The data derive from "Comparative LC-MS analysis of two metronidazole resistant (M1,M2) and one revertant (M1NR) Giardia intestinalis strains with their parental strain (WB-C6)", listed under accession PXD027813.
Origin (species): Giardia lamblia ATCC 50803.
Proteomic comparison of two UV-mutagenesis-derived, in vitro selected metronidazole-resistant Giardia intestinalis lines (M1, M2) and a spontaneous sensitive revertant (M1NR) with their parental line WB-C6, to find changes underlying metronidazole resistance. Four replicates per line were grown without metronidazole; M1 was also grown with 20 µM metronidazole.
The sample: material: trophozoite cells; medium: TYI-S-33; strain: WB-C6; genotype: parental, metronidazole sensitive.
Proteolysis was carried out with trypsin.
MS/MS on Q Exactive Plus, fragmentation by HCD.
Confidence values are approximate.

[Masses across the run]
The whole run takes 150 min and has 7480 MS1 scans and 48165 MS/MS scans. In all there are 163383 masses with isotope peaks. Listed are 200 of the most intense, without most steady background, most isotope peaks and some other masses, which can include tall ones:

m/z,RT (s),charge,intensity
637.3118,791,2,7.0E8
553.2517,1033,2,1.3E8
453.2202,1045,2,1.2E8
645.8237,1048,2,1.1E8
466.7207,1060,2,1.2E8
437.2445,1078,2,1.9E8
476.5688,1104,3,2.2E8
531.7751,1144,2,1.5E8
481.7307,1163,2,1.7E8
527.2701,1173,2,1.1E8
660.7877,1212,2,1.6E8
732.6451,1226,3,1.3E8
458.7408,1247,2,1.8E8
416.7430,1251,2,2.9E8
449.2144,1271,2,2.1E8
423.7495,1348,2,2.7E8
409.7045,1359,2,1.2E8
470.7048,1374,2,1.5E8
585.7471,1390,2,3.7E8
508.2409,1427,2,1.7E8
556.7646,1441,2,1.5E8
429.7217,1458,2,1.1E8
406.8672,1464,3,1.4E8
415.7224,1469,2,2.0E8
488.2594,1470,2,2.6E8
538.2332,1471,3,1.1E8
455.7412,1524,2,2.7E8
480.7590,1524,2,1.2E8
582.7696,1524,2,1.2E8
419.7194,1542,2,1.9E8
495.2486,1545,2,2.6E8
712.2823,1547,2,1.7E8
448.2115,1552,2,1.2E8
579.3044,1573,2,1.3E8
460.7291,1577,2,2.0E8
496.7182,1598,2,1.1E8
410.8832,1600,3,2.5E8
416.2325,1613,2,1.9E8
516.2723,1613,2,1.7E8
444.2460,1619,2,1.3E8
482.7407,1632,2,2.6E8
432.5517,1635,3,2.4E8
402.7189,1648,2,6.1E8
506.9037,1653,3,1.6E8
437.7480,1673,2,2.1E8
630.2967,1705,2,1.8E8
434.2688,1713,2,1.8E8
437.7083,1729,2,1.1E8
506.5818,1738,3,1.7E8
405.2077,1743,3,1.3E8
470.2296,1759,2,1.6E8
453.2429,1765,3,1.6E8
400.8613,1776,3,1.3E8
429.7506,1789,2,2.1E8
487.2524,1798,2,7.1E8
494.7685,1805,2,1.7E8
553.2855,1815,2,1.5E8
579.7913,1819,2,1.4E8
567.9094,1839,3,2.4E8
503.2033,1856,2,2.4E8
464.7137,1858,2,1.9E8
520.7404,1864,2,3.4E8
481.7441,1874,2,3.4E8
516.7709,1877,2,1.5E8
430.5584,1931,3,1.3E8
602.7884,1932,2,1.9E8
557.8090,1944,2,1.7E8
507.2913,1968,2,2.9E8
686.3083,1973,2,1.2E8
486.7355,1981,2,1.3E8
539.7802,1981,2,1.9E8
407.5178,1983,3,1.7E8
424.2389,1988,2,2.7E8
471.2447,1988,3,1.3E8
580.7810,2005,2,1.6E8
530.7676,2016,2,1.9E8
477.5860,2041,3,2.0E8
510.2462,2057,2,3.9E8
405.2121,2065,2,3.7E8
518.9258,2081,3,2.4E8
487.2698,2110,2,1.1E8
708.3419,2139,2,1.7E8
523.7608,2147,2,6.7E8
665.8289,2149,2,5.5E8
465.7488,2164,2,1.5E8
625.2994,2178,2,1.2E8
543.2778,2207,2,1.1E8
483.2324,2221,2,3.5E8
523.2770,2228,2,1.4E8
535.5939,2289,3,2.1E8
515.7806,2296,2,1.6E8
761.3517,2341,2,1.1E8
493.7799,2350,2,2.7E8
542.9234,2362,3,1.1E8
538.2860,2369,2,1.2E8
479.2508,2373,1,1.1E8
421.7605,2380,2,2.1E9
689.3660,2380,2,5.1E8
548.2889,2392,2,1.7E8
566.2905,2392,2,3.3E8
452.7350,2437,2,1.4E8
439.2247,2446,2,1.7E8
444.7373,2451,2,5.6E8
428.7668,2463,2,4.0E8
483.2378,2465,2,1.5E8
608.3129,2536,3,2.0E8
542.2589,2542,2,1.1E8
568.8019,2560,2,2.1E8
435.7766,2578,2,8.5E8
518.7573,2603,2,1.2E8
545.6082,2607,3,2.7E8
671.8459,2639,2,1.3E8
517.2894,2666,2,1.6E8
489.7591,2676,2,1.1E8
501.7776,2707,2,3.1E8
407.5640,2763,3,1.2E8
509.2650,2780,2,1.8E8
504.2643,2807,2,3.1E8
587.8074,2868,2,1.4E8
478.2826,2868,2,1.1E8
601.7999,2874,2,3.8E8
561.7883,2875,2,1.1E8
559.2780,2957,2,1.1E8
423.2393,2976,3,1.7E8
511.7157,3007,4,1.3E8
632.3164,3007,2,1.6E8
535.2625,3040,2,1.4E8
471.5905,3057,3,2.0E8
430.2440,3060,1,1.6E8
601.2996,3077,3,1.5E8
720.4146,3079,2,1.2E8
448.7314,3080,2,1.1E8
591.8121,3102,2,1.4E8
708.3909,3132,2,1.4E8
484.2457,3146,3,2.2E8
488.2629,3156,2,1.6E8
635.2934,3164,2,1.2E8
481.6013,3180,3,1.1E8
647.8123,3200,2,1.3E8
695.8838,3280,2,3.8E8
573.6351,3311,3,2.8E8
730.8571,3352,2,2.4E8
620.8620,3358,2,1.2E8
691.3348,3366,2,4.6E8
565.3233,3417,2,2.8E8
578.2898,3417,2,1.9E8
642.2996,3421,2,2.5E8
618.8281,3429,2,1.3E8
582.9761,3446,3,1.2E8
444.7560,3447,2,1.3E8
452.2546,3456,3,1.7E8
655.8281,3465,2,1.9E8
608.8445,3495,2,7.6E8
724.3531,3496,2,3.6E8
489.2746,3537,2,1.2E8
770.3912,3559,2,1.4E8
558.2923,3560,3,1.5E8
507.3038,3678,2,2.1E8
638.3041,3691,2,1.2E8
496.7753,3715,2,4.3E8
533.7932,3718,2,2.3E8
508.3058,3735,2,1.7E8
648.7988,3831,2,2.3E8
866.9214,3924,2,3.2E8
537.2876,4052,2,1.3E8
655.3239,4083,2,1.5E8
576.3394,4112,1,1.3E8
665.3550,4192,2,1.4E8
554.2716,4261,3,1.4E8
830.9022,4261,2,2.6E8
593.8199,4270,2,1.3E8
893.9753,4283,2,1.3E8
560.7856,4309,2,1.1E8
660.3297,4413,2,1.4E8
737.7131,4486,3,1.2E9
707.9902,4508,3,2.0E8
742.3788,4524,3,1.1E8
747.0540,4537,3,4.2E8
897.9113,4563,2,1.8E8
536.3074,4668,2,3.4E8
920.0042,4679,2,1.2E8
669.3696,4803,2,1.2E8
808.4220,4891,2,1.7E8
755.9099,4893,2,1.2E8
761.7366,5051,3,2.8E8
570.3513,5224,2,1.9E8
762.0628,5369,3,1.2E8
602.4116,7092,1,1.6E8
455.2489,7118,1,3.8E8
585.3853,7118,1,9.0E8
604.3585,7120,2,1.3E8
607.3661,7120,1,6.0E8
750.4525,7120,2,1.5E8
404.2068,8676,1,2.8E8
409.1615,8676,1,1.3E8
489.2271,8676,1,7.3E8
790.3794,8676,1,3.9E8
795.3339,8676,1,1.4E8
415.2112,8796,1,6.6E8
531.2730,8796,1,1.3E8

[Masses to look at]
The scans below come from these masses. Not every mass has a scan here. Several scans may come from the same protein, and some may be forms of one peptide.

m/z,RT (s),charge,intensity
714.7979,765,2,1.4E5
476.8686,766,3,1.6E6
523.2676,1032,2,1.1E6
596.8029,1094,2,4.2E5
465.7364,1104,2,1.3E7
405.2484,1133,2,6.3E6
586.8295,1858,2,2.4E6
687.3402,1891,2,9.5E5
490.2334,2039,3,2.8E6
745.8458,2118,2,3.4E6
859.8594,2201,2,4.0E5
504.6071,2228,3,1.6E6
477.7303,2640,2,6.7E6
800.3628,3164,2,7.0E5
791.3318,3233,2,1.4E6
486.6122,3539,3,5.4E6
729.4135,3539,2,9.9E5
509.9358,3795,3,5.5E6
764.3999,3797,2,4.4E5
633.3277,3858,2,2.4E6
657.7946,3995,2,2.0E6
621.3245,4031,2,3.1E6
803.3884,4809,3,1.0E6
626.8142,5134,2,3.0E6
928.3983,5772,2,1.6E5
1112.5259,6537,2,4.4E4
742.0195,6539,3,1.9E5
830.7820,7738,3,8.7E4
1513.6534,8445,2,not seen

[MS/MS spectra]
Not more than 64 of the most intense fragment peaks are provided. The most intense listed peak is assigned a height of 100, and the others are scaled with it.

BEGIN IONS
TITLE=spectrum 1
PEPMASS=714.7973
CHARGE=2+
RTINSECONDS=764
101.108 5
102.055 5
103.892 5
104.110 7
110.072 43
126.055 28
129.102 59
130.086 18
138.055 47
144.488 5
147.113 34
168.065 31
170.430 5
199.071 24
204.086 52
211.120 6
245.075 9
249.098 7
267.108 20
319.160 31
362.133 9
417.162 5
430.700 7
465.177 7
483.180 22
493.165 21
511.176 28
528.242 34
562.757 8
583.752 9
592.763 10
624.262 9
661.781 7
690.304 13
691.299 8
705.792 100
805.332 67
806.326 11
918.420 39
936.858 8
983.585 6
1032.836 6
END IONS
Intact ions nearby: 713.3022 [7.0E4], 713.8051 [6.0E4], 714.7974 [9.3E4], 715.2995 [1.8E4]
Interpreted peaks: 147.11 = y1, 319.16 = y3, 690.30 = y6, 805.33 = y7, 918.42 = y8, 528.24 = y9++, 592.76 = y10++, 245.08 = b2, 511.18 = b4, 624.26 = b5, 129.10 = y1-H2O, 130.09 = y1-NH3, 583.75 = y10-H2O++, 493.17 = b4-H2O, 102.06 = a1, 483.18 = a4, 705.79 = precursor-H2O++, 249.10 = internal EH-H2O, 267.11 = internal EH, 101.11 = immonium K, 110.07 = immonium H
Plausible peptides:
1. EDEHIDNQEGDK (99%)
Protein: Signal peptide peptidase (GL50803_008429, A8B652)

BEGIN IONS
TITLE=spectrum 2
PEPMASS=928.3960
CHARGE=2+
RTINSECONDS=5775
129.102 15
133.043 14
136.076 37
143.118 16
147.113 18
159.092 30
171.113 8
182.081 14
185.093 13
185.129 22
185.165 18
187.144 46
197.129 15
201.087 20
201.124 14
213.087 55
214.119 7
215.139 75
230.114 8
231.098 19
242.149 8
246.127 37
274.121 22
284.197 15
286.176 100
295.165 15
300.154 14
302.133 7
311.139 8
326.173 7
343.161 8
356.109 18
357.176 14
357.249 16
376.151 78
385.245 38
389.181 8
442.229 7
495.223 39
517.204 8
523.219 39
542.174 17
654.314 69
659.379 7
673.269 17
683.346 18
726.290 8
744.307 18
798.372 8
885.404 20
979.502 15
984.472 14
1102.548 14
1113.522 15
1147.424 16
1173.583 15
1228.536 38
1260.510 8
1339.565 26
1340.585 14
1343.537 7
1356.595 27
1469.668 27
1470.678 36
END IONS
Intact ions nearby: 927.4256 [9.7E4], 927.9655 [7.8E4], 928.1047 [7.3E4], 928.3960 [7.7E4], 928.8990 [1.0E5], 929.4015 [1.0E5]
Interpreted peaks: 182.08 = y1, 295.17 = y2, 673.27 = b6, 744.31 = b7, 1147.42 = b10, 1260.51 = b11, 356.11 = b3-H2O, 542.17 = b5-H2O, 726.29 = b7-H2O, 1343.54 = b12-H2O, 133.04 = immonium C(cam), 136.08 = immonium Y
Plausible peptides:
1. EDEADLANC(cam)EITEAIY (90%)
Protein: Chaperone protein DnaJ (GL50803_0015148, A8BUQ4)

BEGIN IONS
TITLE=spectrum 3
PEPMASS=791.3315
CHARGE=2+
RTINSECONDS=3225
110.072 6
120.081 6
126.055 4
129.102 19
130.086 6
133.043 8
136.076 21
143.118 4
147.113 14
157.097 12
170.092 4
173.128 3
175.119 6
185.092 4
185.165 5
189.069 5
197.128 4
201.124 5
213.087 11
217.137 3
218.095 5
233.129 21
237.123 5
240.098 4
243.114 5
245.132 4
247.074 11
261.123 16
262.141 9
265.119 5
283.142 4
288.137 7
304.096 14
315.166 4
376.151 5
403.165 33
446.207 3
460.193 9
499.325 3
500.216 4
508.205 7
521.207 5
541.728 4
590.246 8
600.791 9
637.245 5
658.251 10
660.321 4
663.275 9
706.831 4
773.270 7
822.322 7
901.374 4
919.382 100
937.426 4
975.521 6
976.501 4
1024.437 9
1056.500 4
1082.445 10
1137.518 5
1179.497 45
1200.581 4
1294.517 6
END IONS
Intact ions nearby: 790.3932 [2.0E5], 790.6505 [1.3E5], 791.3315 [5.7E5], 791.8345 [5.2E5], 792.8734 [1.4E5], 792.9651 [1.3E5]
Interpreted peaks: 147.11 = y1, 262.14 = y2, 508.21 = y4, 637.25 = y5, 822.32 = y7, 919.38 = y8, 460.19 = y8++, 1082.45 = y9, 541.73 = y9++, 1179.50 = y10, 590.25 = y10++, 1294.52 = y11, 157.10 = b2, 288.14 = b3, 403.17 = b4, 500.22 = b5, 663.28 = b6, 130.09 = y1-NH3, 901.37 = y8-H2O, 129.10 = a2, 185.09 = internal DP-CO, 189.07 = internal GM, 213.09 = internal DP, 233.13 = internal PY-CO, 247.07 = internal MD, 261.12 = internal PY, 283.14 = internal PGQ, 304.10 = internal GMD, 376.15 = internal DPY, 658.25 = internal PGQEMD, 136.08 = immonium Y
Plausible peptides:
1. VGMDPYPGQEMDDK (99%)
Protein: Chaperone protein DnaJ (GL50803_0015148, A8BUQ4)

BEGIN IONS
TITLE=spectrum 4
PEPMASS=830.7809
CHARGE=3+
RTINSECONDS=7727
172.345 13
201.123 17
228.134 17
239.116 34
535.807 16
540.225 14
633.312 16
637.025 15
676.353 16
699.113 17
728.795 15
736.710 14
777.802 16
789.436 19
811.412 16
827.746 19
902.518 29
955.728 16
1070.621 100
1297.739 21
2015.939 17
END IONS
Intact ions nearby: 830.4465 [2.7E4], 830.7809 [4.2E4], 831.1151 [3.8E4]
Interpreted peaks: 676.35 = y6, 789.44 = y7, 902.52 = y8, 1070.62 = y10, 535.81 = y10++, 1297.74 = y12, 228.13 = internal VQ
Plausible peptides:
1. AAFDAFSAGLAGIVQPALLEADTIK at M+1 (60%)
Protein: Chaperone protein DnaJ (GL50803_0015148, A8BUQ4), if the peptide is right

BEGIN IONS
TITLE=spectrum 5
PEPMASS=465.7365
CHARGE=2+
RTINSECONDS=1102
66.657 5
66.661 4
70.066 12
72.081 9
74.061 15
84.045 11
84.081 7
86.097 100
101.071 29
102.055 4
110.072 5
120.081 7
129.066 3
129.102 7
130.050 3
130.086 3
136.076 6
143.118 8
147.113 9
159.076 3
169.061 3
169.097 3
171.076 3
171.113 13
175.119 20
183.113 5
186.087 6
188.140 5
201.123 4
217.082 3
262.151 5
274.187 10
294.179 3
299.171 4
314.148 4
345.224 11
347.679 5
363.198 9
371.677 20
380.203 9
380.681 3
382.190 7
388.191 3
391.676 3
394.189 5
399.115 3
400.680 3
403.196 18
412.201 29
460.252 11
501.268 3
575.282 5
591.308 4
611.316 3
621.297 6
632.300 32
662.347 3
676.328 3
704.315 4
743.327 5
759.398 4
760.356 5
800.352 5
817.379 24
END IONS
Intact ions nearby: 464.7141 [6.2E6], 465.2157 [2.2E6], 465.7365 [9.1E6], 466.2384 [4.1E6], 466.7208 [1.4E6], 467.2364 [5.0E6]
Interpreted peaks: 175.12 = y1, 274.19 = y2, 345.22 = y3, 460.25 = y4, 575.28 = y5, 632.30 = y6, 760.36 = y7, 380.68 = y7++, 817.38 = y8, 171.11 = b2, 299.17 = b3, 743.33 = y7-NH3, 371.68 = y7-H2O++, 800.35 = y8-NH3, 400.68 = y8-NH3++, 143.12 = a2, 186.09 = internal GQ, 72.08 = immonium V, 84.05 = immonium Q-NH3, 86.10 = immonium L/I, 101.07 = immonium Q
Plausible peptides:
1. LGQGDDAVR (99%)
Protein: Chaperone protein DnaJ (GL50803_0015148, A8BUQ4)

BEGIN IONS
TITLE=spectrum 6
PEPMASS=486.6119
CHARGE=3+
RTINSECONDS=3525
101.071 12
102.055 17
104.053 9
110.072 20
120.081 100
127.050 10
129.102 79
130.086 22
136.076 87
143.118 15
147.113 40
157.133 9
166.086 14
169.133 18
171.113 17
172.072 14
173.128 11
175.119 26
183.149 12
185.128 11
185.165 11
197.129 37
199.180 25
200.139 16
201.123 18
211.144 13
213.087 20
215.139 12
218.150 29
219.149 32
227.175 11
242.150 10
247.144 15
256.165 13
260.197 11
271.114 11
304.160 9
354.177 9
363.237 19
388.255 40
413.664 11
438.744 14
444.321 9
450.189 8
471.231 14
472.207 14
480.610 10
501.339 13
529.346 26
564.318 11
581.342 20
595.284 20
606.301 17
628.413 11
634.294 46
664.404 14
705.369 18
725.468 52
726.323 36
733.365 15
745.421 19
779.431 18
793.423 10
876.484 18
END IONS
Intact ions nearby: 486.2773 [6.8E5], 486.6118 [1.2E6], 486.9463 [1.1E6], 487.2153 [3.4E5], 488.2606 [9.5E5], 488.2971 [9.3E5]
Interpreted peaks: 147.11 = y1, 218.15 = y2, 388.26 = y4, 501.34 = y5, 664.40 = y6, 779.43 = y7, 876.48 = y8, 438.74 = y8++, 172.07 = b2, 581.34 = b6, 793.42 = b8, 129.10 = y1-H2O, 130.09 = y1-NH3, 200.14 = y2-H2O, 201.12 = y2-NH3, 354.18 = b4-NH3, 564.32 = b6-NH3, 242.15 = internal GIA, 136.08 = immonium Y
Plausible peptides:
1. GNAKPLPDYLGIAK at M+1 (99%)
Protein: Chaperone protein DnaJ (GL50803_0015148, A8BUQ4)

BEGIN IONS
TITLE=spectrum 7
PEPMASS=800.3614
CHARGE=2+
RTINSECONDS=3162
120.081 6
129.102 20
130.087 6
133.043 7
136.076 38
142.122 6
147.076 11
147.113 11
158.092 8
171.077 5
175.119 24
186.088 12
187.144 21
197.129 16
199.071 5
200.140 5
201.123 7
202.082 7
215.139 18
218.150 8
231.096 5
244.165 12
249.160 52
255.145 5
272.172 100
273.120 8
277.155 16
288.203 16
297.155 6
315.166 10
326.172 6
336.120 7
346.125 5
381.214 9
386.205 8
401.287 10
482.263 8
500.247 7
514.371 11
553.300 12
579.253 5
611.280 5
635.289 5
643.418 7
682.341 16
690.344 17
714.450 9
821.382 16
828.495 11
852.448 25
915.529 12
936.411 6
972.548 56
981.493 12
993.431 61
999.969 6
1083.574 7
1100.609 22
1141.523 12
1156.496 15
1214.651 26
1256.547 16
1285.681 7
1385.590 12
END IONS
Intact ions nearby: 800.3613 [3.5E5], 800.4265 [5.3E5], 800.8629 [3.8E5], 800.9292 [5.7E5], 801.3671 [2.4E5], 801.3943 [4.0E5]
Interpreted peaks: 147.11 = y1, 218.15 = y2, 381.21 = y3, 482.26 = y4, 553.30 = y5, 682.34 = y6, 852.45 = y8, 981.49 = y9, 1141.52 = y10, 1256.55 = y11, 1385.59 = y12, 215.14 = b2, 129.10 = y1-H2O, 130.09 = y1-NH3, 200.14 = y2-H2O, 201.12 = y2-NH3, 197.13 = b2-H2O, 326.17 = b3-H2O, 187.14 = a2, 346.13 = internal TED, 133.04 = immonium C(cam), 136.08 = immonium Y
Plausible peptides:
1. LTEDC(cam)EGLEATYAK (99%)
Protein: Golgi/cell cycle associated protein (GL50803_0017472, A0A644FBS0)
Further peaks fit a co-eluting peptide: ISNANQGSNAELILR, charge 2, m/z 800.43; its peaks: 175.12 = y1, 288.20 = y2, 315.17 = b3, 386.21 = b4, 401.29 = y3, 500.25 = b5, 514.37 = y4, 643.42 = y5, 714.45 = y6, 828.50 = y7, 915.53 = y8, 972.55 = y9, 1100.61 = y10, 1214.65 = y11, 1285.68 = y12

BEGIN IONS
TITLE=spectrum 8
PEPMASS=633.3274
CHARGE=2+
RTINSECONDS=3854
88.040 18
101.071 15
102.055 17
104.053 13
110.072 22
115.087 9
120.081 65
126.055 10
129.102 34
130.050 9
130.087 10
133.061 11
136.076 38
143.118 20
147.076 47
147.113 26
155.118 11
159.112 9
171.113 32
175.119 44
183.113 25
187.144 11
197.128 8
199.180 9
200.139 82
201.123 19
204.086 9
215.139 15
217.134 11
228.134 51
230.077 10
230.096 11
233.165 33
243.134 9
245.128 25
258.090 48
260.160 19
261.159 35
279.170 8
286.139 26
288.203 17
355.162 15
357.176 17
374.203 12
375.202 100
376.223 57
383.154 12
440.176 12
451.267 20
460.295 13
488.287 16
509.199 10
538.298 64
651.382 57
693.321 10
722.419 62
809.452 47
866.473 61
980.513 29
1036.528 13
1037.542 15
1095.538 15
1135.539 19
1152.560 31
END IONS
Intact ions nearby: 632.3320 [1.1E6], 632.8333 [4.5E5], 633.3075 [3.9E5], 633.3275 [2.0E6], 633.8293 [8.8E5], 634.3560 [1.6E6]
Interpreted peaks: 175.12 = y1, 288.20 = y2, 451.27 = y3, 538.30 = y4, 651.38 = y5, 722.42 = y6, 809.45 = y7, 866.47 = y8, 980.51 = y9, 1095.54 = y10, 1152.56 = y11, 171.11 = b2, 286.14 = b3, 1135.54 = y11-NH3, 383.15 = b4-NH3, 440.18 = b5-NH3, 143.12 = a2, 88.04 = immonium D, 136.08 = immonium Y
Plausible peptides:
1. LGDNGSALSYLR (99%)
Protein: Chaperone protein DnaJ (GL50803_0015148, A8BUQ4)

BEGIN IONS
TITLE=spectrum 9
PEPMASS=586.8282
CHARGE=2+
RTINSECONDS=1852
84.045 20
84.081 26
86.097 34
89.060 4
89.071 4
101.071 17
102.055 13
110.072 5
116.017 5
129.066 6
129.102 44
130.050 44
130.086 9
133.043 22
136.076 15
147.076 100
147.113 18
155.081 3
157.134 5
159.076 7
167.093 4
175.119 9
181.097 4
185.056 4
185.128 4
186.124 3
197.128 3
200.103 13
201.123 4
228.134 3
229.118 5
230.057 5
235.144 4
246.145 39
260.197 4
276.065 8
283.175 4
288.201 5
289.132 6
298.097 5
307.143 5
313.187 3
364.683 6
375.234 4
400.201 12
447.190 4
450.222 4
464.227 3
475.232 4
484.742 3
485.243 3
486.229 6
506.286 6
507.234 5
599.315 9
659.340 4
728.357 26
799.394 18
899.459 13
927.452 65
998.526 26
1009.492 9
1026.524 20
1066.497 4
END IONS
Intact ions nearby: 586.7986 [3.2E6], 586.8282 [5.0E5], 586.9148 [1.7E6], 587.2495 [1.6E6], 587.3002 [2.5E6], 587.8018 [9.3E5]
Interpreted peaks: 147.11 = y1, 260.20 = y2, 129.10 = y1-H2O, 130.09 = y1-NH3, 84.05 = immonium E-H2O, 84.08 = immonium K-NH3, 86.10 = immonium L/I, 101.07 = immonium Q, 102.06 = immonium E
Plausible peptides:
1. KLQEADEVLK (40%)
2. KLQEADEVIK (20%)
Mass alone cannot separate the I and L versions.
Protein: Chaperone protein DnaJ (GL50803_0015148, A8BUQ4), if the peptide is right

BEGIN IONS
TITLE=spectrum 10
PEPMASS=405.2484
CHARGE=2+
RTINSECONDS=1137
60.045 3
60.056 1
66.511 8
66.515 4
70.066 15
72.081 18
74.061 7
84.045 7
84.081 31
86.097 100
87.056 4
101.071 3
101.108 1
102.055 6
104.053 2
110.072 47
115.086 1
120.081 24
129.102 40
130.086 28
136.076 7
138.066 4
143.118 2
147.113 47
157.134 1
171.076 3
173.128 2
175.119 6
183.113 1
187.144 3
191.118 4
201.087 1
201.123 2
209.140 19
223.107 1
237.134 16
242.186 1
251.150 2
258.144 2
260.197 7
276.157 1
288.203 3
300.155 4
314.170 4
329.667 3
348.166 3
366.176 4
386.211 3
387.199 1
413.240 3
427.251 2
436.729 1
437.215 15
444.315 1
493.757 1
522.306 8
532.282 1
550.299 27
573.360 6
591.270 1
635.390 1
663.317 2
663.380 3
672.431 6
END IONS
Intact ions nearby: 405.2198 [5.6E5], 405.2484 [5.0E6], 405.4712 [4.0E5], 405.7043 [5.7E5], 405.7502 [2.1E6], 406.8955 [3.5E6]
Interpreted peaks: 147.11 = y1, 260.20 = y2, 444.32 = y4, 573.36 = y5, 672.43 = y6, 237.13 = b2, 366.18 = b3, 437.22 = b4, 550.30 = b5, 663.38 = b6, 129.10 = y1-H2O, 130.09 = y1-NH3, 242.19 = y2-H2O, 348.17 = b3-H2O, 532.28 = b5-H2O, 209.14 = a2, 522.31 = a5, 635.39 = a6, 201.09 = internal EA, 300.16 = internal VEA, 314.17 = internal EAL, 413.24 = internal VEAL, 427.25 = internal EALI, 72.08 = immonium V, 84.05 = immonium E-H2O, 84.08 = immonium K-NH3, 86.10 = immonium L/I, 101.11 = immonium K, 102.06 = immonium E, 110.07 = immonium H
Plausible peptides:
1. HVEALIK (99%)
Protein: Chaperone protein DnaJ (GL50803_0015148, A8BUQ4)

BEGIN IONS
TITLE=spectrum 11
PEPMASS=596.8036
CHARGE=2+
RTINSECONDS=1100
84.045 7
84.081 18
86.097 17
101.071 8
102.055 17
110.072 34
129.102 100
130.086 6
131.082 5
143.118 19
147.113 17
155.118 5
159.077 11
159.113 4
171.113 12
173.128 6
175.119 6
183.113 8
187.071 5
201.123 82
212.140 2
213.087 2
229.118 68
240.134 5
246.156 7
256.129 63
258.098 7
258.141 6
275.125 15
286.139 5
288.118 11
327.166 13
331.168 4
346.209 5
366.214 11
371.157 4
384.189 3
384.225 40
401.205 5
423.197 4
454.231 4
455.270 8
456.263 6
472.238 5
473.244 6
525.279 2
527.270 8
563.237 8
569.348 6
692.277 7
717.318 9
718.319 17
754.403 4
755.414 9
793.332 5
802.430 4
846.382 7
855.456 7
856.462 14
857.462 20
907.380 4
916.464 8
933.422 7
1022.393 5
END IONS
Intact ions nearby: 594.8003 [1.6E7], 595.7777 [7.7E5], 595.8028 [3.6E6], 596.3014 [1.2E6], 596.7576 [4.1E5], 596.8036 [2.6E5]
Interpreted peaks: 147.11 = y1, 346.21 = y3, 802.43 = y7, 527.27 = y9++, 275.13 = b2, 423.20 = b7++, 129.10 = y1-H2O, 130.09 = y1-NH3, 258.14 = y2-NH3, 371.16 = b3-H2O, 84.05 = immonium Q-NH3, 84.08 = immonium K-NH3, 86.10 = immonium L/I, 101.07 = immonium Q, 110.07 = immonium H
Plausible peptides:
1. HHNLLDDAQK at M+2 (75%)
Protein: Chaperone protein DnaJ (GL50803_0015148, A8BUQ4), if the peptide is right

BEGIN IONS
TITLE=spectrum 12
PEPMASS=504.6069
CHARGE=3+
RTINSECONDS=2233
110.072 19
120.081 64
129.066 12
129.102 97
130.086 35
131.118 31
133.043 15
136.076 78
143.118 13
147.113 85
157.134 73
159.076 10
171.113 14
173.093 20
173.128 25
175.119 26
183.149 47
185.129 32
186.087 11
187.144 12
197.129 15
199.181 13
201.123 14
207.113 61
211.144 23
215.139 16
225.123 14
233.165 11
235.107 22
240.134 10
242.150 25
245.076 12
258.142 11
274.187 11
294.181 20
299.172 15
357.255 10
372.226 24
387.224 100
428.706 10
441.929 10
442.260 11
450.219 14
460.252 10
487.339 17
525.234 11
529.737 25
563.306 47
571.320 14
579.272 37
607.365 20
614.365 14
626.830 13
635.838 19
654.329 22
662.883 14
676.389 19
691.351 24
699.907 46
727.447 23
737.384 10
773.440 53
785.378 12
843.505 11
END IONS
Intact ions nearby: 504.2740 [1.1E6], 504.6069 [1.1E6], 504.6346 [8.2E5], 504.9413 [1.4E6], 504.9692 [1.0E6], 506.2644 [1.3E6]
Interpreted peaks: 147.11 = y1, 372.23 = y3, 614.37 = y5, 727.45 = y6, 571.32 = y10++, 635.84 = y11++, 242.15 = b2, 785.38 = b7, 129.10 = y1-H2O, 130.09 = y1-NH3, 258.14 = y2-NH3, 299.17 = y5-NH3++, 626.83 = y11-H2O++, 691.35 = y12-NH3++, 225.12 = b2-NH3
Plausible peptides:
1. LQEADEVLKNPQK (65%)
2. LQEADEVIKNPQK (35%)
Mass alone cannot separate the I and L versions.
Protein: Chaperone protein DnaJ (GL50803_0015148, A8BUQ4)

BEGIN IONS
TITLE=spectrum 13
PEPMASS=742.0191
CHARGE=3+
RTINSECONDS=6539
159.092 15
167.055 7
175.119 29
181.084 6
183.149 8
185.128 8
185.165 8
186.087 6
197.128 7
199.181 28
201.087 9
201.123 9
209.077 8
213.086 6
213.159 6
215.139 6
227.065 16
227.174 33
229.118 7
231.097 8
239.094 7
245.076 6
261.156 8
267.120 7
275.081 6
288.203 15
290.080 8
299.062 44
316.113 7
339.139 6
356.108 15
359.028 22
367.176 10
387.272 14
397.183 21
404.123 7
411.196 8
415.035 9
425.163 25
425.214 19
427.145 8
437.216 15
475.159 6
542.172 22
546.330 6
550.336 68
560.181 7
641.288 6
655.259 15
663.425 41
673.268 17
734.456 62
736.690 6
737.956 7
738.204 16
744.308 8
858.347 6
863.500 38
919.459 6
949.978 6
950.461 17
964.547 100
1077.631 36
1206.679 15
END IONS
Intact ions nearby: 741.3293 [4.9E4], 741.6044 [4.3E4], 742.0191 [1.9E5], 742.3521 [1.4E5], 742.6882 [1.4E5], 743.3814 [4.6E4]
Relative to scan 2, the neutral mass is about 368.26 Da heavier. The peaks in common include scan 2's b6 and b7. Shifted by that mass: that scan's y1 to 550.34 (y4 here), y2 to 663.43 (y5 here).
Interpreted peaks: 175.12 = y1, 288.20 = y2, 387.27 = y3, 550.34 = y4, 663.43 = y5, 734.46 = y6, 863.50 = y7, 964.55 = y8, 1077.63 = y9, 1206.68 = y10, 245.08 = b2, 560.18 = b5, 673.27 = b6, 744.31 = b7, 858.35 = b8, 227.07 = b2-H2O, 356.11 = b3-H2O, 427.15 = b4-H2O, 542.17 = b5-H2O, 655.26 = b6-H2O, 185.13 = internal LA, 185.17 = internal VI-CO, 186.09 = internal AN, 197.13 = internal IT-H2O, 201.09 = internal EA, 201.12 = internal DL-CO, 213.09 = internal TE-H2O, 213.16 = internal VI, 215.14 = internal IT, 229.12 = internal DL, 231.10 = internal TE, 275.08 = internal NC(cam), 290.08 = internal C(cam)E, 316.11 = internal DEA, 404.12 = internal NC(cam)E, 475.16 = internal ANC(cam)E
Plausible peptides:
1. EDEADLANC(cam)EITEAIYVIR (99%)
Protein: Chaperone protein DnaJ (GL50803_0015148, A8BUQ4)

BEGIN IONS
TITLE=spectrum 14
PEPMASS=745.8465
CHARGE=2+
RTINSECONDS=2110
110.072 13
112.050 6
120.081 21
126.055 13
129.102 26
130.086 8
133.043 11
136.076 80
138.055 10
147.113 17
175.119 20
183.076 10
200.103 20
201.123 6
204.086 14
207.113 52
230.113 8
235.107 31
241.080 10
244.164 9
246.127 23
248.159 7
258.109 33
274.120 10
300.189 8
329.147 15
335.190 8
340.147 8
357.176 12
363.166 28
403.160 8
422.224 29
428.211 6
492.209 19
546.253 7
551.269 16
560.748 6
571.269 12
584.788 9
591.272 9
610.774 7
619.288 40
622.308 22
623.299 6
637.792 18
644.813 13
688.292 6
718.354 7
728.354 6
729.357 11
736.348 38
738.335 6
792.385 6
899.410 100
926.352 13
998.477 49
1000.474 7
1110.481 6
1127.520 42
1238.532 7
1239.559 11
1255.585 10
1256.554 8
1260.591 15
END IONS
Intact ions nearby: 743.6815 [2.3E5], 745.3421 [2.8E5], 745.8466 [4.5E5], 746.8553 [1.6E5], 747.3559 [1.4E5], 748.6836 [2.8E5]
Interpreted peaks: 147.11 = y1, 248.16 = y2, 335.19 = y3, 422.22 = y4, 551.27 = y5, 622.31 = y6, 736.35 = y7, 899.41 = y8, 998.48 = y9, 1127.52 = y10, 1255.59 = y11, 235.11 = b2, 363.17 = b3, 492.21 = b4, 591.27 = b5, 129.10 = y1-H2O, 130.09 = y1-NH3, 619.29 = y11-H2O++, 207.11 = a2, 200.10 = internal AQ, 230.11 = internal QE-CO, 258.11 = internal QE, 329.15 = internal AQE, 357.18 = internal QEV, 428.21 = internal AQEV, 136.08 = immonium Y
Plausible peptides:
1. YAQEVYNAESSTK at M+1 (99%)
Protein: Chaperone protein DnaJ (GL50803_0015148, A8BUQ4)

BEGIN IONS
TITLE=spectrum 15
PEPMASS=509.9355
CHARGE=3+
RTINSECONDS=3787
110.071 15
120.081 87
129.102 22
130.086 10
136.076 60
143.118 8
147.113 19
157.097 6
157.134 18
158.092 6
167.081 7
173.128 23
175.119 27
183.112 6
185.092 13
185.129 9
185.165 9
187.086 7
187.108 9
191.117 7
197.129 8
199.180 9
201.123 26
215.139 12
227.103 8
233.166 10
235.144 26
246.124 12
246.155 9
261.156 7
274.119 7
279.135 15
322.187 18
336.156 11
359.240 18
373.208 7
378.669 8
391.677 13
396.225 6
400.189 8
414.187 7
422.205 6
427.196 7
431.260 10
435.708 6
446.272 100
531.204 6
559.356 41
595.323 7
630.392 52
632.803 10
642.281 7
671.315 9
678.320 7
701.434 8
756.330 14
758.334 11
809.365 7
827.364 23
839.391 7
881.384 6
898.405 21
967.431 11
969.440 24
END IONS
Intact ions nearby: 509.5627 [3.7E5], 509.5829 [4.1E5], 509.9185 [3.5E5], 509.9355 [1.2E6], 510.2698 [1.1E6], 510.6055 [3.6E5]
Interpreted peaks: 175.12 = y1, 246.16 = y2, 359.24 = y3, 446.27 = y4, 559.36 = y5, 630.39 = y6, 701.43 = y7, 756.33 = b6, 378.67 = b6++, 827.36 = b7, 414.19 = b7++, 898.41 = b8, 969.44 = b9, 158.09 = y1-NH3, 809.37 = b7-H2O, 881.38 = b8-NH3, 157.13 = internal AI-CO, 173.13 = internal IS-CO, 183.11 = internal IS-H2O, 185.13 = internal AI, 201.12 = internal IS, 110.07 = immonium H, 120.08 = immonium F
Plausible peptides:
1. FEDHLNAAAISLAR (99%)
Protein: Chaperone protein DnaJ (GL50803_0015148, A8BUQ4)

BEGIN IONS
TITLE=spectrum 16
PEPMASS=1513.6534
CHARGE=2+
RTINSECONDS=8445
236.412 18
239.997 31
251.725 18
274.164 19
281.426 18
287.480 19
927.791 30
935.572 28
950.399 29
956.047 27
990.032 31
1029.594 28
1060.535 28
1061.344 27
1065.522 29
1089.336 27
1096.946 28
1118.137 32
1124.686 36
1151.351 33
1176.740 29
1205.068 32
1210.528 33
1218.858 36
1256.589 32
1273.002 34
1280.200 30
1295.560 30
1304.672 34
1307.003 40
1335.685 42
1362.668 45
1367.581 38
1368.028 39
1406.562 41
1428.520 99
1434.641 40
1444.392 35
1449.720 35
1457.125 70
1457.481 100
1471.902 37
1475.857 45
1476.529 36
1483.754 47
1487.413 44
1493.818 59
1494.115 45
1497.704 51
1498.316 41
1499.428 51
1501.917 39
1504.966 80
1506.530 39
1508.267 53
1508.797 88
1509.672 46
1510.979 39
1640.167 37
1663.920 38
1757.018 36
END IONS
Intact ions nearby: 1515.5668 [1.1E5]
Interpreted peaks: nothing assigned
Plausible peptides: unassigned

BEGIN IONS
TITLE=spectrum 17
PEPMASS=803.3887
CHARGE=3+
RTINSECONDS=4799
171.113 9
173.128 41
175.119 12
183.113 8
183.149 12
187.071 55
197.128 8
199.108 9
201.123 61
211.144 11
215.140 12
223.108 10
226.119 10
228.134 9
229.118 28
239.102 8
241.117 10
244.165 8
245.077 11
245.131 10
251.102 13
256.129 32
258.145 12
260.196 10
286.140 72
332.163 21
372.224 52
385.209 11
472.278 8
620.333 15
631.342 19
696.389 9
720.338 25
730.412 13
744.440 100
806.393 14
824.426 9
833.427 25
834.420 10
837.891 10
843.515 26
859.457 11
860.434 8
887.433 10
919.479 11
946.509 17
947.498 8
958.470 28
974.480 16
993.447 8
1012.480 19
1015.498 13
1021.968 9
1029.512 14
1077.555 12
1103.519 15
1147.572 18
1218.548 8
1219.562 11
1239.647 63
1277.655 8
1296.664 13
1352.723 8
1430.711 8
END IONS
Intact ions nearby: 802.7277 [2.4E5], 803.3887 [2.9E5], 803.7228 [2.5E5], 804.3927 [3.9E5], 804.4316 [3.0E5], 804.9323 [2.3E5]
Interpreted peaks: 372.22 = y4, 744.44 = y7, 843.52 = y8, 1430.71 = y13, 837.89 = y15++, 887.43 = y16++, 1012.48 = y18++, 187.07 = b2, 286.14 = b3, 385.21 = b4, 201.12 = y2-NH3, 258.15 = a3, 226.12 = internal PGA
Plausible peptides:
1. DAVVSYVDEDDDEIVPFKPGAK (90%)
Protein: Signal peptide peptidase (GL50803_008429, A8B652)

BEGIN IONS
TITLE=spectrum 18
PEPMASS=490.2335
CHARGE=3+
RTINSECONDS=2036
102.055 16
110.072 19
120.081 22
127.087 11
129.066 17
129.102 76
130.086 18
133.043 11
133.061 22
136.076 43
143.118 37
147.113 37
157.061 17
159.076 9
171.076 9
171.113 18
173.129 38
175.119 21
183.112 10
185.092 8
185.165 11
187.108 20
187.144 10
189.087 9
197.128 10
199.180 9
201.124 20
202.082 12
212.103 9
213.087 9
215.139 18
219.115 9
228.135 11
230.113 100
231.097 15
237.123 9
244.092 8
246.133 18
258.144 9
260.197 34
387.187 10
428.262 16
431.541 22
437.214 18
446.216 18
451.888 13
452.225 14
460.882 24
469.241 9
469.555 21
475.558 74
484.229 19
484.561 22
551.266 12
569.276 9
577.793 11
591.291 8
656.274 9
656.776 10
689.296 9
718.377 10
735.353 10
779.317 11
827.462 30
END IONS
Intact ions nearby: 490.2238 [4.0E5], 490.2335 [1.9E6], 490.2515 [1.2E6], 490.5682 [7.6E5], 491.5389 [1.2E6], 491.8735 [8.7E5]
Interpreted peaks: nothing assigned
Plausible peptides: unknown

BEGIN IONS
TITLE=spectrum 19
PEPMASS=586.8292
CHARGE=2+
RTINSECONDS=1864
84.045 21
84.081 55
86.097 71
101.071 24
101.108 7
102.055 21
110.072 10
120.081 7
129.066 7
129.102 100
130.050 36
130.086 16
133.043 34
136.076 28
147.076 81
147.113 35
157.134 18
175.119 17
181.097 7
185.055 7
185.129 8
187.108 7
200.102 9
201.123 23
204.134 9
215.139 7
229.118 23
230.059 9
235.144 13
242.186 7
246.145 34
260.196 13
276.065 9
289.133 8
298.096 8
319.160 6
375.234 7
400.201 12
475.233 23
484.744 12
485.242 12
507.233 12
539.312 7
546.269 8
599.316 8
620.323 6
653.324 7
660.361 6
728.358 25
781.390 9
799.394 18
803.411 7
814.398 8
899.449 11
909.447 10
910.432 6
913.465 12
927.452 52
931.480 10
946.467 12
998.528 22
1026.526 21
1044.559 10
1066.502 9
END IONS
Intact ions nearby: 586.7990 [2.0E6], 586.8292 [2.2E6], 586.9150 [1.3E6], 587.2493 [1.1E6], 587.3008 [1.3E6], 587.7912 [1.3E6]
Interpreted peaks: 147.11 = y1, 260.20 = y2, 803.41 = y7, 931.48 = y8, 1044.56 = y9, 242.19 = b2, 814.40 = b7, 913.47 = b8, 129.10 = y1-H2O, 130.09 = y1-NH3, 101.11 = a1, 84.05 = immonium E-H2O, 84.08 = immonium K-NH3, 86.10 = immonium L/I, 101.07 = immonium Q, 102.06 = immonium E
Plausible peptides:
1. KLQEADEVLK (65%)
2. KLQEADEVIK (35%)
Mass alone cannot separate the I and L versions.
Protein: Chaperone protein DnaJ (GL50803_0015148, A8BUQ4)

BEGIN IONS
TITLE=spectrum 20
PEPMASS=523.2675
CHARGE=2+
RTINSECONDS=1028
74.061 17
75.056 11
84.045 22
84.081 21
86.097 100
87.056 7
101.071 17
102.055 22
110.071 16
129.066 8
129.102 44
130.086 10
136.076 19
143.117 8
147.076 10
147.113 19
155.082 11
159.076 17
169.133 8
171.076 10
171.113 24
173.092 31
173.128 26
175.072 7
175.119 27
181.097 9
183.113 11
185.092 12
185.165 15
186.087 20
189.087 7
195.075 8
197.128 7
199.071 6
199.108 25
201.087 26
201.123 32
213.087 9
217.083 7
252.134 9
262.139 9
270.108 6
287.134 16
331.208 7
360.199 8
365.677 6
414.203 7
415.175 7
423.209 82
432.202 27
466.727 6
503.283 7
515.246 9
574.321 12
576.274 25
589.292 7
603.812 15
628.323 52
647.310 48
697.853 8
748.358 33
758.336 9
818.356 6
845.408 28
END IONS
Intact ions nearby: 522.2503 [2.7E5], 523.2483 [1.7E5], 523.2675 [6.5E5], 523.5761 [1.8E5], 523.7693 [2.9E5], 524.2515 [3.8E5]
Interpreted peaks: nothing assigned
Plausible peptides: no confident match

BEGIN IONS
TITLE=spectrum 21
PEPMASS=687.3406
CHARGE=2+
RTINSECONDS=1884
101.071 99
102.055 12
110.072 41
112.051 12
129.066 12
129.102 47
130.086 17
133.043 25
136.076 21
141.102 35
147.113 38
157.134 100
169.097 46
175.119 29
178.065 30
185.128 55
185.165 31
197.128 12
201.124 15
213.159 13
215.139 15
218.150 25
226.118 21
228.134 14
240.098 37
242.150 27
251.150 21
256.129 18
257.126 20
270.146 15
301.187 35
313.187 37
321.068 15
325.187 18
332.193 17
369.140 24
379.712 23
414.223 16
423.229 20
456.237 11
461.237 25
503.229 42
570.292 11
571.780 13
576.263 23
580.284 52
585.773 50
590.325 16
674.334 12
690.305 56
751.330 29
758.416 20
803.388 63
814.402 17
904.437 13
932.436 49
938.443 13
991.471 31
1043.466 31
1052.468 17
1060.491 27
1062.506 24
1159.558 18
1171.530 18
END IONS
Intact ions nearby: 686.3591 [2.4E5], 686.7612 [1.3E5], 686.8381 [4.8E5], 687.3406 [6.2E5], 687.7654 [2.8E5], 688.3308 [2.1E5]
Interpreted peaks: 147.11 = y1, 218.15 = y2, 332.19 = y3, 461.24 = y4, 576.26 = y5, 690.31 = y6, 803.39 = y7, 932.44 = y8, 1060.49 = y9, 185.13 = b2, 313.19 = b3, 570.29 = b5, 129.10 = y1-H2O, 130.09 = y1-NH3, 201.12 = y2-NH3, 1043.47 = y9-NH3, 1171.53 = y10-NH3, 585.77 = y10-H2O++, 157.13 = a2, 101.07 = immonium Q, 102.06 = immonium E
Plausible peptides:
1. ALQQEINDENAK at M+1 (99%)
Protein: Golgi/cell cycle associated protein (GL50803_0017472, A0A644FBS0)

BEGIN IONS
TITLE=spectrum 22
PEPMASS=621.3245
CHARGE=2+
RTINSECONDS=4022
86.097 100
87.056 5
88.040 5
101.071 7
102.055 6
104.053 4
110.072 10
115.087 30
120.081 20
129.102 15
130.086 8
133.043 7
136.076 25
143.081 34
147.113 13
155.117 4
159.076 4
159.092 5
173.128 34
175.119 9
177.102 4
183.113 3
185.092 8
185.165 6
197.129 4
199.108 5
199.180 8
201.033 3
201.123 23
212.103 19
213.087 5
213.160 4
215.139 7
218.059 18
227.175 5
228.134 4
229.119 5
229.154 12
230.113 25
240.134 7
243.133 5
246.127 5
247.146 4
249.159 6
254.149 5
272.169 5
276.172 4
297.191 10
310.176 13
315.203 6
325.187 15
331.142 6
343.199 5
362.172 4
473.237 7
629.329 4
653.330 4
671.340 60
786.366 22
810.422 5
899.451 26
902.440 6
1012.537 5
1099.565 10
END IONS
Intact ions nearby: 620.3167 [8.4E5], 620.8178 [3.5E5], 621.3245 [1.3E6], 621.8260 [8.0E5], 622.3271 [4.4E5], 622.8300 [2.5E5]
Interpreted peaks: 147.11 = y1, 310.18 = y2, 473.24 = y3, 671.34 = y5, 786.37 = y6, 899.45 = y7, 1012.54 = y8, 1099.57 = y9, 143.08 = b2, 230.11 = b3, 343.20 = b4, 129.10 = y1-H2O, 130.09 = y1-NH3, 653.33 = y5-H2O, 212.10 = b3-H2O, 325.19 = b4-H2O, 115.09 = a2, 315.20 = a4, 159.08 = internal AS, 173.13 = internal SL-CO, 183.11 = internal SL-H2O, 185.09 = internal DP-CO, 199.11 = internal PT, 199.18 = internal LL-CO, 201.12 = internal SL, 213.09 = internal DP, 227.18 = internal LL, 229.12 = internal LD, 362.17 = internal PTY, 86.10 = immonium L/I, 88.04 = immonium D, 136.08 = immonium Y
Plausible peptides:
1. AASLLDPTYYK (99%)
Protein: Chaperone protein DnaJ (GL50803_0015148, A8BUQ4)

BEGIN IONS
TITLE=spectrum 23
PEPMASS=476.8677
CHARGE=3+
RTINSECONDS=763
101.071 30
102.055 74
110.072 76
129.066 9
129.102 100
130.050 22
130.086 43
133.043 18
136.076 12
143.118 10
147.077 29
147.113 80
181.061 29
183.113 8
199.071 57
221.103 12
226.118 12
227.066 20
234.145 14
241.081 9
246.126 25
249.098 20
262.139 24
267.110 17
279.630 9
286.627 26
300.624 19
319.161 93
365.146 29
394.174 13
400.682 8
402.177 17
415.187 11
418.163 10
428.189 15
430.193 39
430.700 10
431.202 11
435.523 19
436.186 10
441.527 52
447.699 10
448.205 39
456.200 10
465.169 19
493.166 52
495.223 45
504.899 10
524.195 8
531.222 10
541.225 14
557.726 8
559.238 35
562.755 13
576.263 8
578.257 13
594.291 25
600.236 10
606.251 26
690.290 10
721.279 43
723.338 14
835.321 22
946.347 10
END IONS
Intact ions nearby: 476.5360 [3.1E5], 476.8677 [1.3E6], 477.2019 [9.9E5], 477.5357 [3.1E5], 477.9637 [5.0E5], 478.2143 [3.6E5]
Interpreted peaks: 147.11 = y1, 262.14 = y2, 319.16 = y3, 448.21 = y4, 576.26 = y5, 129.10 = y1-H2O, 130.09 = y1-NH3, 430.19 = y4-H2O, 559.24 = y5-NH3, 279.63 = y5-H2O++, 227.07 = b2-H2O, 493.17 = b4-H2O, 606.25 = b5-H2O, 721.28 = b6-H2O, 835.32 = b7-H2O, 418.16 = b7-H2O++, 102.06 = a1, 249.10 = internal EH-H2O, 267.11 = internal EH, 495.22 = internal DEHI, 101.07 = immonium Q, 110.07 = immonium H
Plausible peptides:
1. EDEHIDNQEGDK (90%)
Protein: Signal peptide peptidase (GL50803_008429, A8B652)

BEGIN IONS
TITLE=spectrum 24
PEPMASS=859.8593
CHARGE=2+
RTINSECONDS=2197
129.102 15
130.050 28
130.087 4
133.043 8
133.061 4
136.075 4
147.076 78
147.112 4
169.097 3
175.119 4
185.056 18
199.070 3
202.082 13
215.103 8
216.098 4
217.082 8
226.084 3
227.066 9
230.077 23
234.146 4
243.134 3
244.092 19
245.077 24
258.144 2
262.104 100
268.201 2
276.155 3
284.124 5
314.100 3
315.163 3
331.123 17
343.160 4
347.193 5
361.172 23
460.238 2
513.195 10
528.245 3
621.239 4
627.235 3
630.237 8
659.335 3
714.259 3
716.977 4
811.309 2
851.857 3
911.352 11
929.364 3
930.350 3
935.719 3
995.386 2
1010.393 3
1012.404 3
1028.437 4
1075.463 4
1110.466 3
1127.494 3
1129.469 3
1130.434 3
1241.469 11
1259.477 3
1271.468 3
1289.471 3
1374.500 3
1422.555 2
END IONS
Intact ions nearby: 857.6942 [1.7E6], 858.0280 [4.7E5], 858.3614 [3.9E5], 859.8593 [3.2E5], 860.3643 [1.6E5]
Interpreted peaks: 147.08 = y1, 262.10 = y2, 361.17 = y3, 460.24 = y4, 230.08 = b2, 331.12 = b3, 1259.48 = b12, 130.05 = y1-NH3, 244.09 = y2-H2O, 245.08 = y2-NH3, 343.16 = y3-H2O, 314.10 = b3-NH3, 1241.47 = b12-H2O, 202.08 = a2, 169.10 = internal PA, 199.07 = internal DT-H2O, 215.10 = internal VD, 216.10 = internal NT, 217.08 = internal DT, 284.12 = internal PAD, 513.20 = internal PADND, 627.24 = internal PADNDN
Plausible peptides:
1. NDTPADNDNSNTVVDQ (90%)
Protein: Signal peptide peptidase (GL50803_008429, A8B652)

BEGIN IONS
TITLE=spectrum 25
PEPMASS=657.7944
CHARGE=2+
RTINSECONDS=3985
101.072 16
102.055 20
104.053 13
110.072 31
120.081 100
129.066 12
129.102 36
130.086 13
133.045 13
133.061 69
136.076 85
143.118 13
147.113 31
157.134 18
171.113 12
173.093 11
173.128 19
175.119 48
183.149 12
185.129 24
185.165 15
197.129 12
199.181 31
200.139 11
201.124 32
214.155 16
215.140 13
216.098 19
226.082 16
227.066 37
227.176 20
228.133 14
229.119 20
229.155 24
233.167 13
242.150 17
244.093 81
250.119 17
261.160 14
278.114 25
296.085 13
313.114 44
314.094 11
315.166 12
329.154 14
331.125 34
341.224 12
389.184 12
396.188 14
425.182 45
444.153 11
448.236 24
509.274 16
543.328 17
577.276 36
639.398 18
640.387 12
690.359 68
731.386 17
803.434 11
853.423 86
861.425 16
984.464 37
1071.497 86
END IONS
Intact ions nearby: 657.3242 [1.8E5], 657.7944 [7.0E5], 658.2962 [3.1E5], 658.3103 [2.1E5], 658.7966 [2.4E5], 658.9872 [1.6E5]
Interpreted peaks: 175.12 = y1, 448.24 = y3, 577.28 = y4, 690.36 = y5, 853.42 = y6, 984.46 = y7, 1071.50 = y8, 244.09 = b2, 331.13 = b3, 226.08 = b2-H2O, 227.07 = b2-NH3, 313.11 = b3-H2O, 444.15 = b4-H2O, 216.10 = a2, 101.07 = immonium Q, 102.06 = immonium E, 104.05 = immonium M, 133.05 = immonium C(cam), 136.08 = immonium Y
Plausible peptides:
1. DQSMYLEC(cam)IR (99%)
Protein: Chaperone protein DnaJ (GL50803_0015148, A8BUQ4)

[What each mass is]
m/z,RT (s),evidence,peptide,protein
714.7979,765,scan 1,EDEHIDNQEGDK,Signal peptide peptidase (A8B652)
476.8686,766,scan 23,EDEHIDNQEGDK,Signal peptide peptidase (A8B652)
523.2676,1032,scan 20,unassigned,-
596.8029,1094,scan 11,HHNLLDDAQK at M+2 (uncertain),"Chaperone protein DnaJ (A8BUQ4), if the peptide is right"
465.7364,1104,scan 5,LGQGDDAVR,Chaperone protein DnaJ (A8BUQ4)
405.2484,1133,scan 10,HVEALIK,Chaperone protein DnaJ (A8BUQ4)
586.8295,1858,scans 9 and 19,KLQEADEVLK (I or L uncertain),Chaperone protein DnaJ (A8BUQ4)
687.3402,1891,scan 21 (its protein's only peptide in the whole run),ALQQEINDENAK at M+1,Golgi/cell cycle associated protein (A0A644FBS0) (rests on one peptide)
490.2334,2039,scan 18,unassigned,-
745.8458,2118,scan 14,YAQEVYNAESSTK at M+1,Chaperone protein DnaJ (A8BUQ4)
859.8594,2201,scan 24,NDTPADNDNSNTVVDQ,Signal peptide peptidase (A8B652)
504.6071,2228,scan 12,LQEADEVLKNPQK (I or L uncertain),Chaperone protein DnaJ (A8BUQ4)
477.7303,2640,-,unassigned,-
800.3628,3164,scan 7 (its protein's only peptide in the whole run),LTEDC(cam)EGLEATYAK,Golgi/cell cycle associated protein (A0A644FBS0) (rests on one peptide)
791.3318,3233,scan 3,VGMDPYPGQEMDDK,Chaperone protein DnaJ (A8BUQ4)
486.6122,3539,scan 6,GNAKPLPDYLGIAK at M+1,Chaperone protein DnaJ (A8BUQ4)
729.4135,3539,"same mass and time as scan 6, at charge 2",GNAKPLPDYLGIAK at M+1,Chaperone protein DnaJ (A8BUQ4)
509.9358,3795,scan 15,FEDHLNAAAISLAR,Chaperone protein DnaJ (A8BUQ4)
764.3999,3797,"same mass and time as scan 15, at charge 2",FEDHLNAAAISLAR,Chaperone protein DnaJ (A8BUQ4)
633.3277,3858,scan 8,LGDNGSALSYLR,Chaperone protein DnaJ (A8BUQ4)
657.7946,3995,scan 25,DQSMYLEC(cam)IR,Chaperone protein DnaJ (A8BUQ4)
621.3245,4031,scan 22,AASLLDPTYYK,Chaperone protein DnaJ (A8BUQ4)
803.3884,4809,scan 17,DAVVSYVDEDDDEIVPFKPGAK,Signal peptide peptidase (A8B652)
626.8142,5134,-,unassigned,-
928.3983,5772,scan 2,EDEADLANC(cam)EITEAIY,Chaperone protein DnaJ (A8BUQ4)
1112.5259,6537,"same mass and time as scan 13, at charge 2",EDEADLANC(cam)EITEAIYVIR,Chaperone protein DnaJ (A8BUQ4)
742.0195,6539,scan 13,EDEADLANC(cam)EITEAIYVIR,Chaperone protein DnaJ (A8BUQ4)
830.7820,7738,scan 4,AAFDAFSAGLAGIVQPALLEADTIK at M+1 (uncertain),"Chaperone protein DnaJ (A8BUQ4), if the peptide is right"
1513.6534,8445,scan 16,unassigned,-

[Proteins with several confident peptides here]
- Scans 1, 17, 23 and 24: 3 peptides of Signal peptide peptidase (GL50803_008429, A8B652). These scans cover residues 311-332, 340-351 and 389-404 of its 404 residues.
- Scans 2, 3, 5, 6, 8, 10, 12, 13, 14, 15, 19, 22 and 25: 13 peptides of Chaperone protein DnaJ (GL50803_0015148, A8BUQ4). These scans cover residues 80-108, 130-143, 172-190, 241-268, 400-422, 433-442 and 525-538 of its 614 residues. Scans 4, 9 and 11 may belong here too.
- Scans 7 and 21: 2 peptides of Golgi/cell cycle associated protein (GL50803_0017472, A0A644FBS0). These scans cover residues 399-412 and 419-430 of its 470 residues.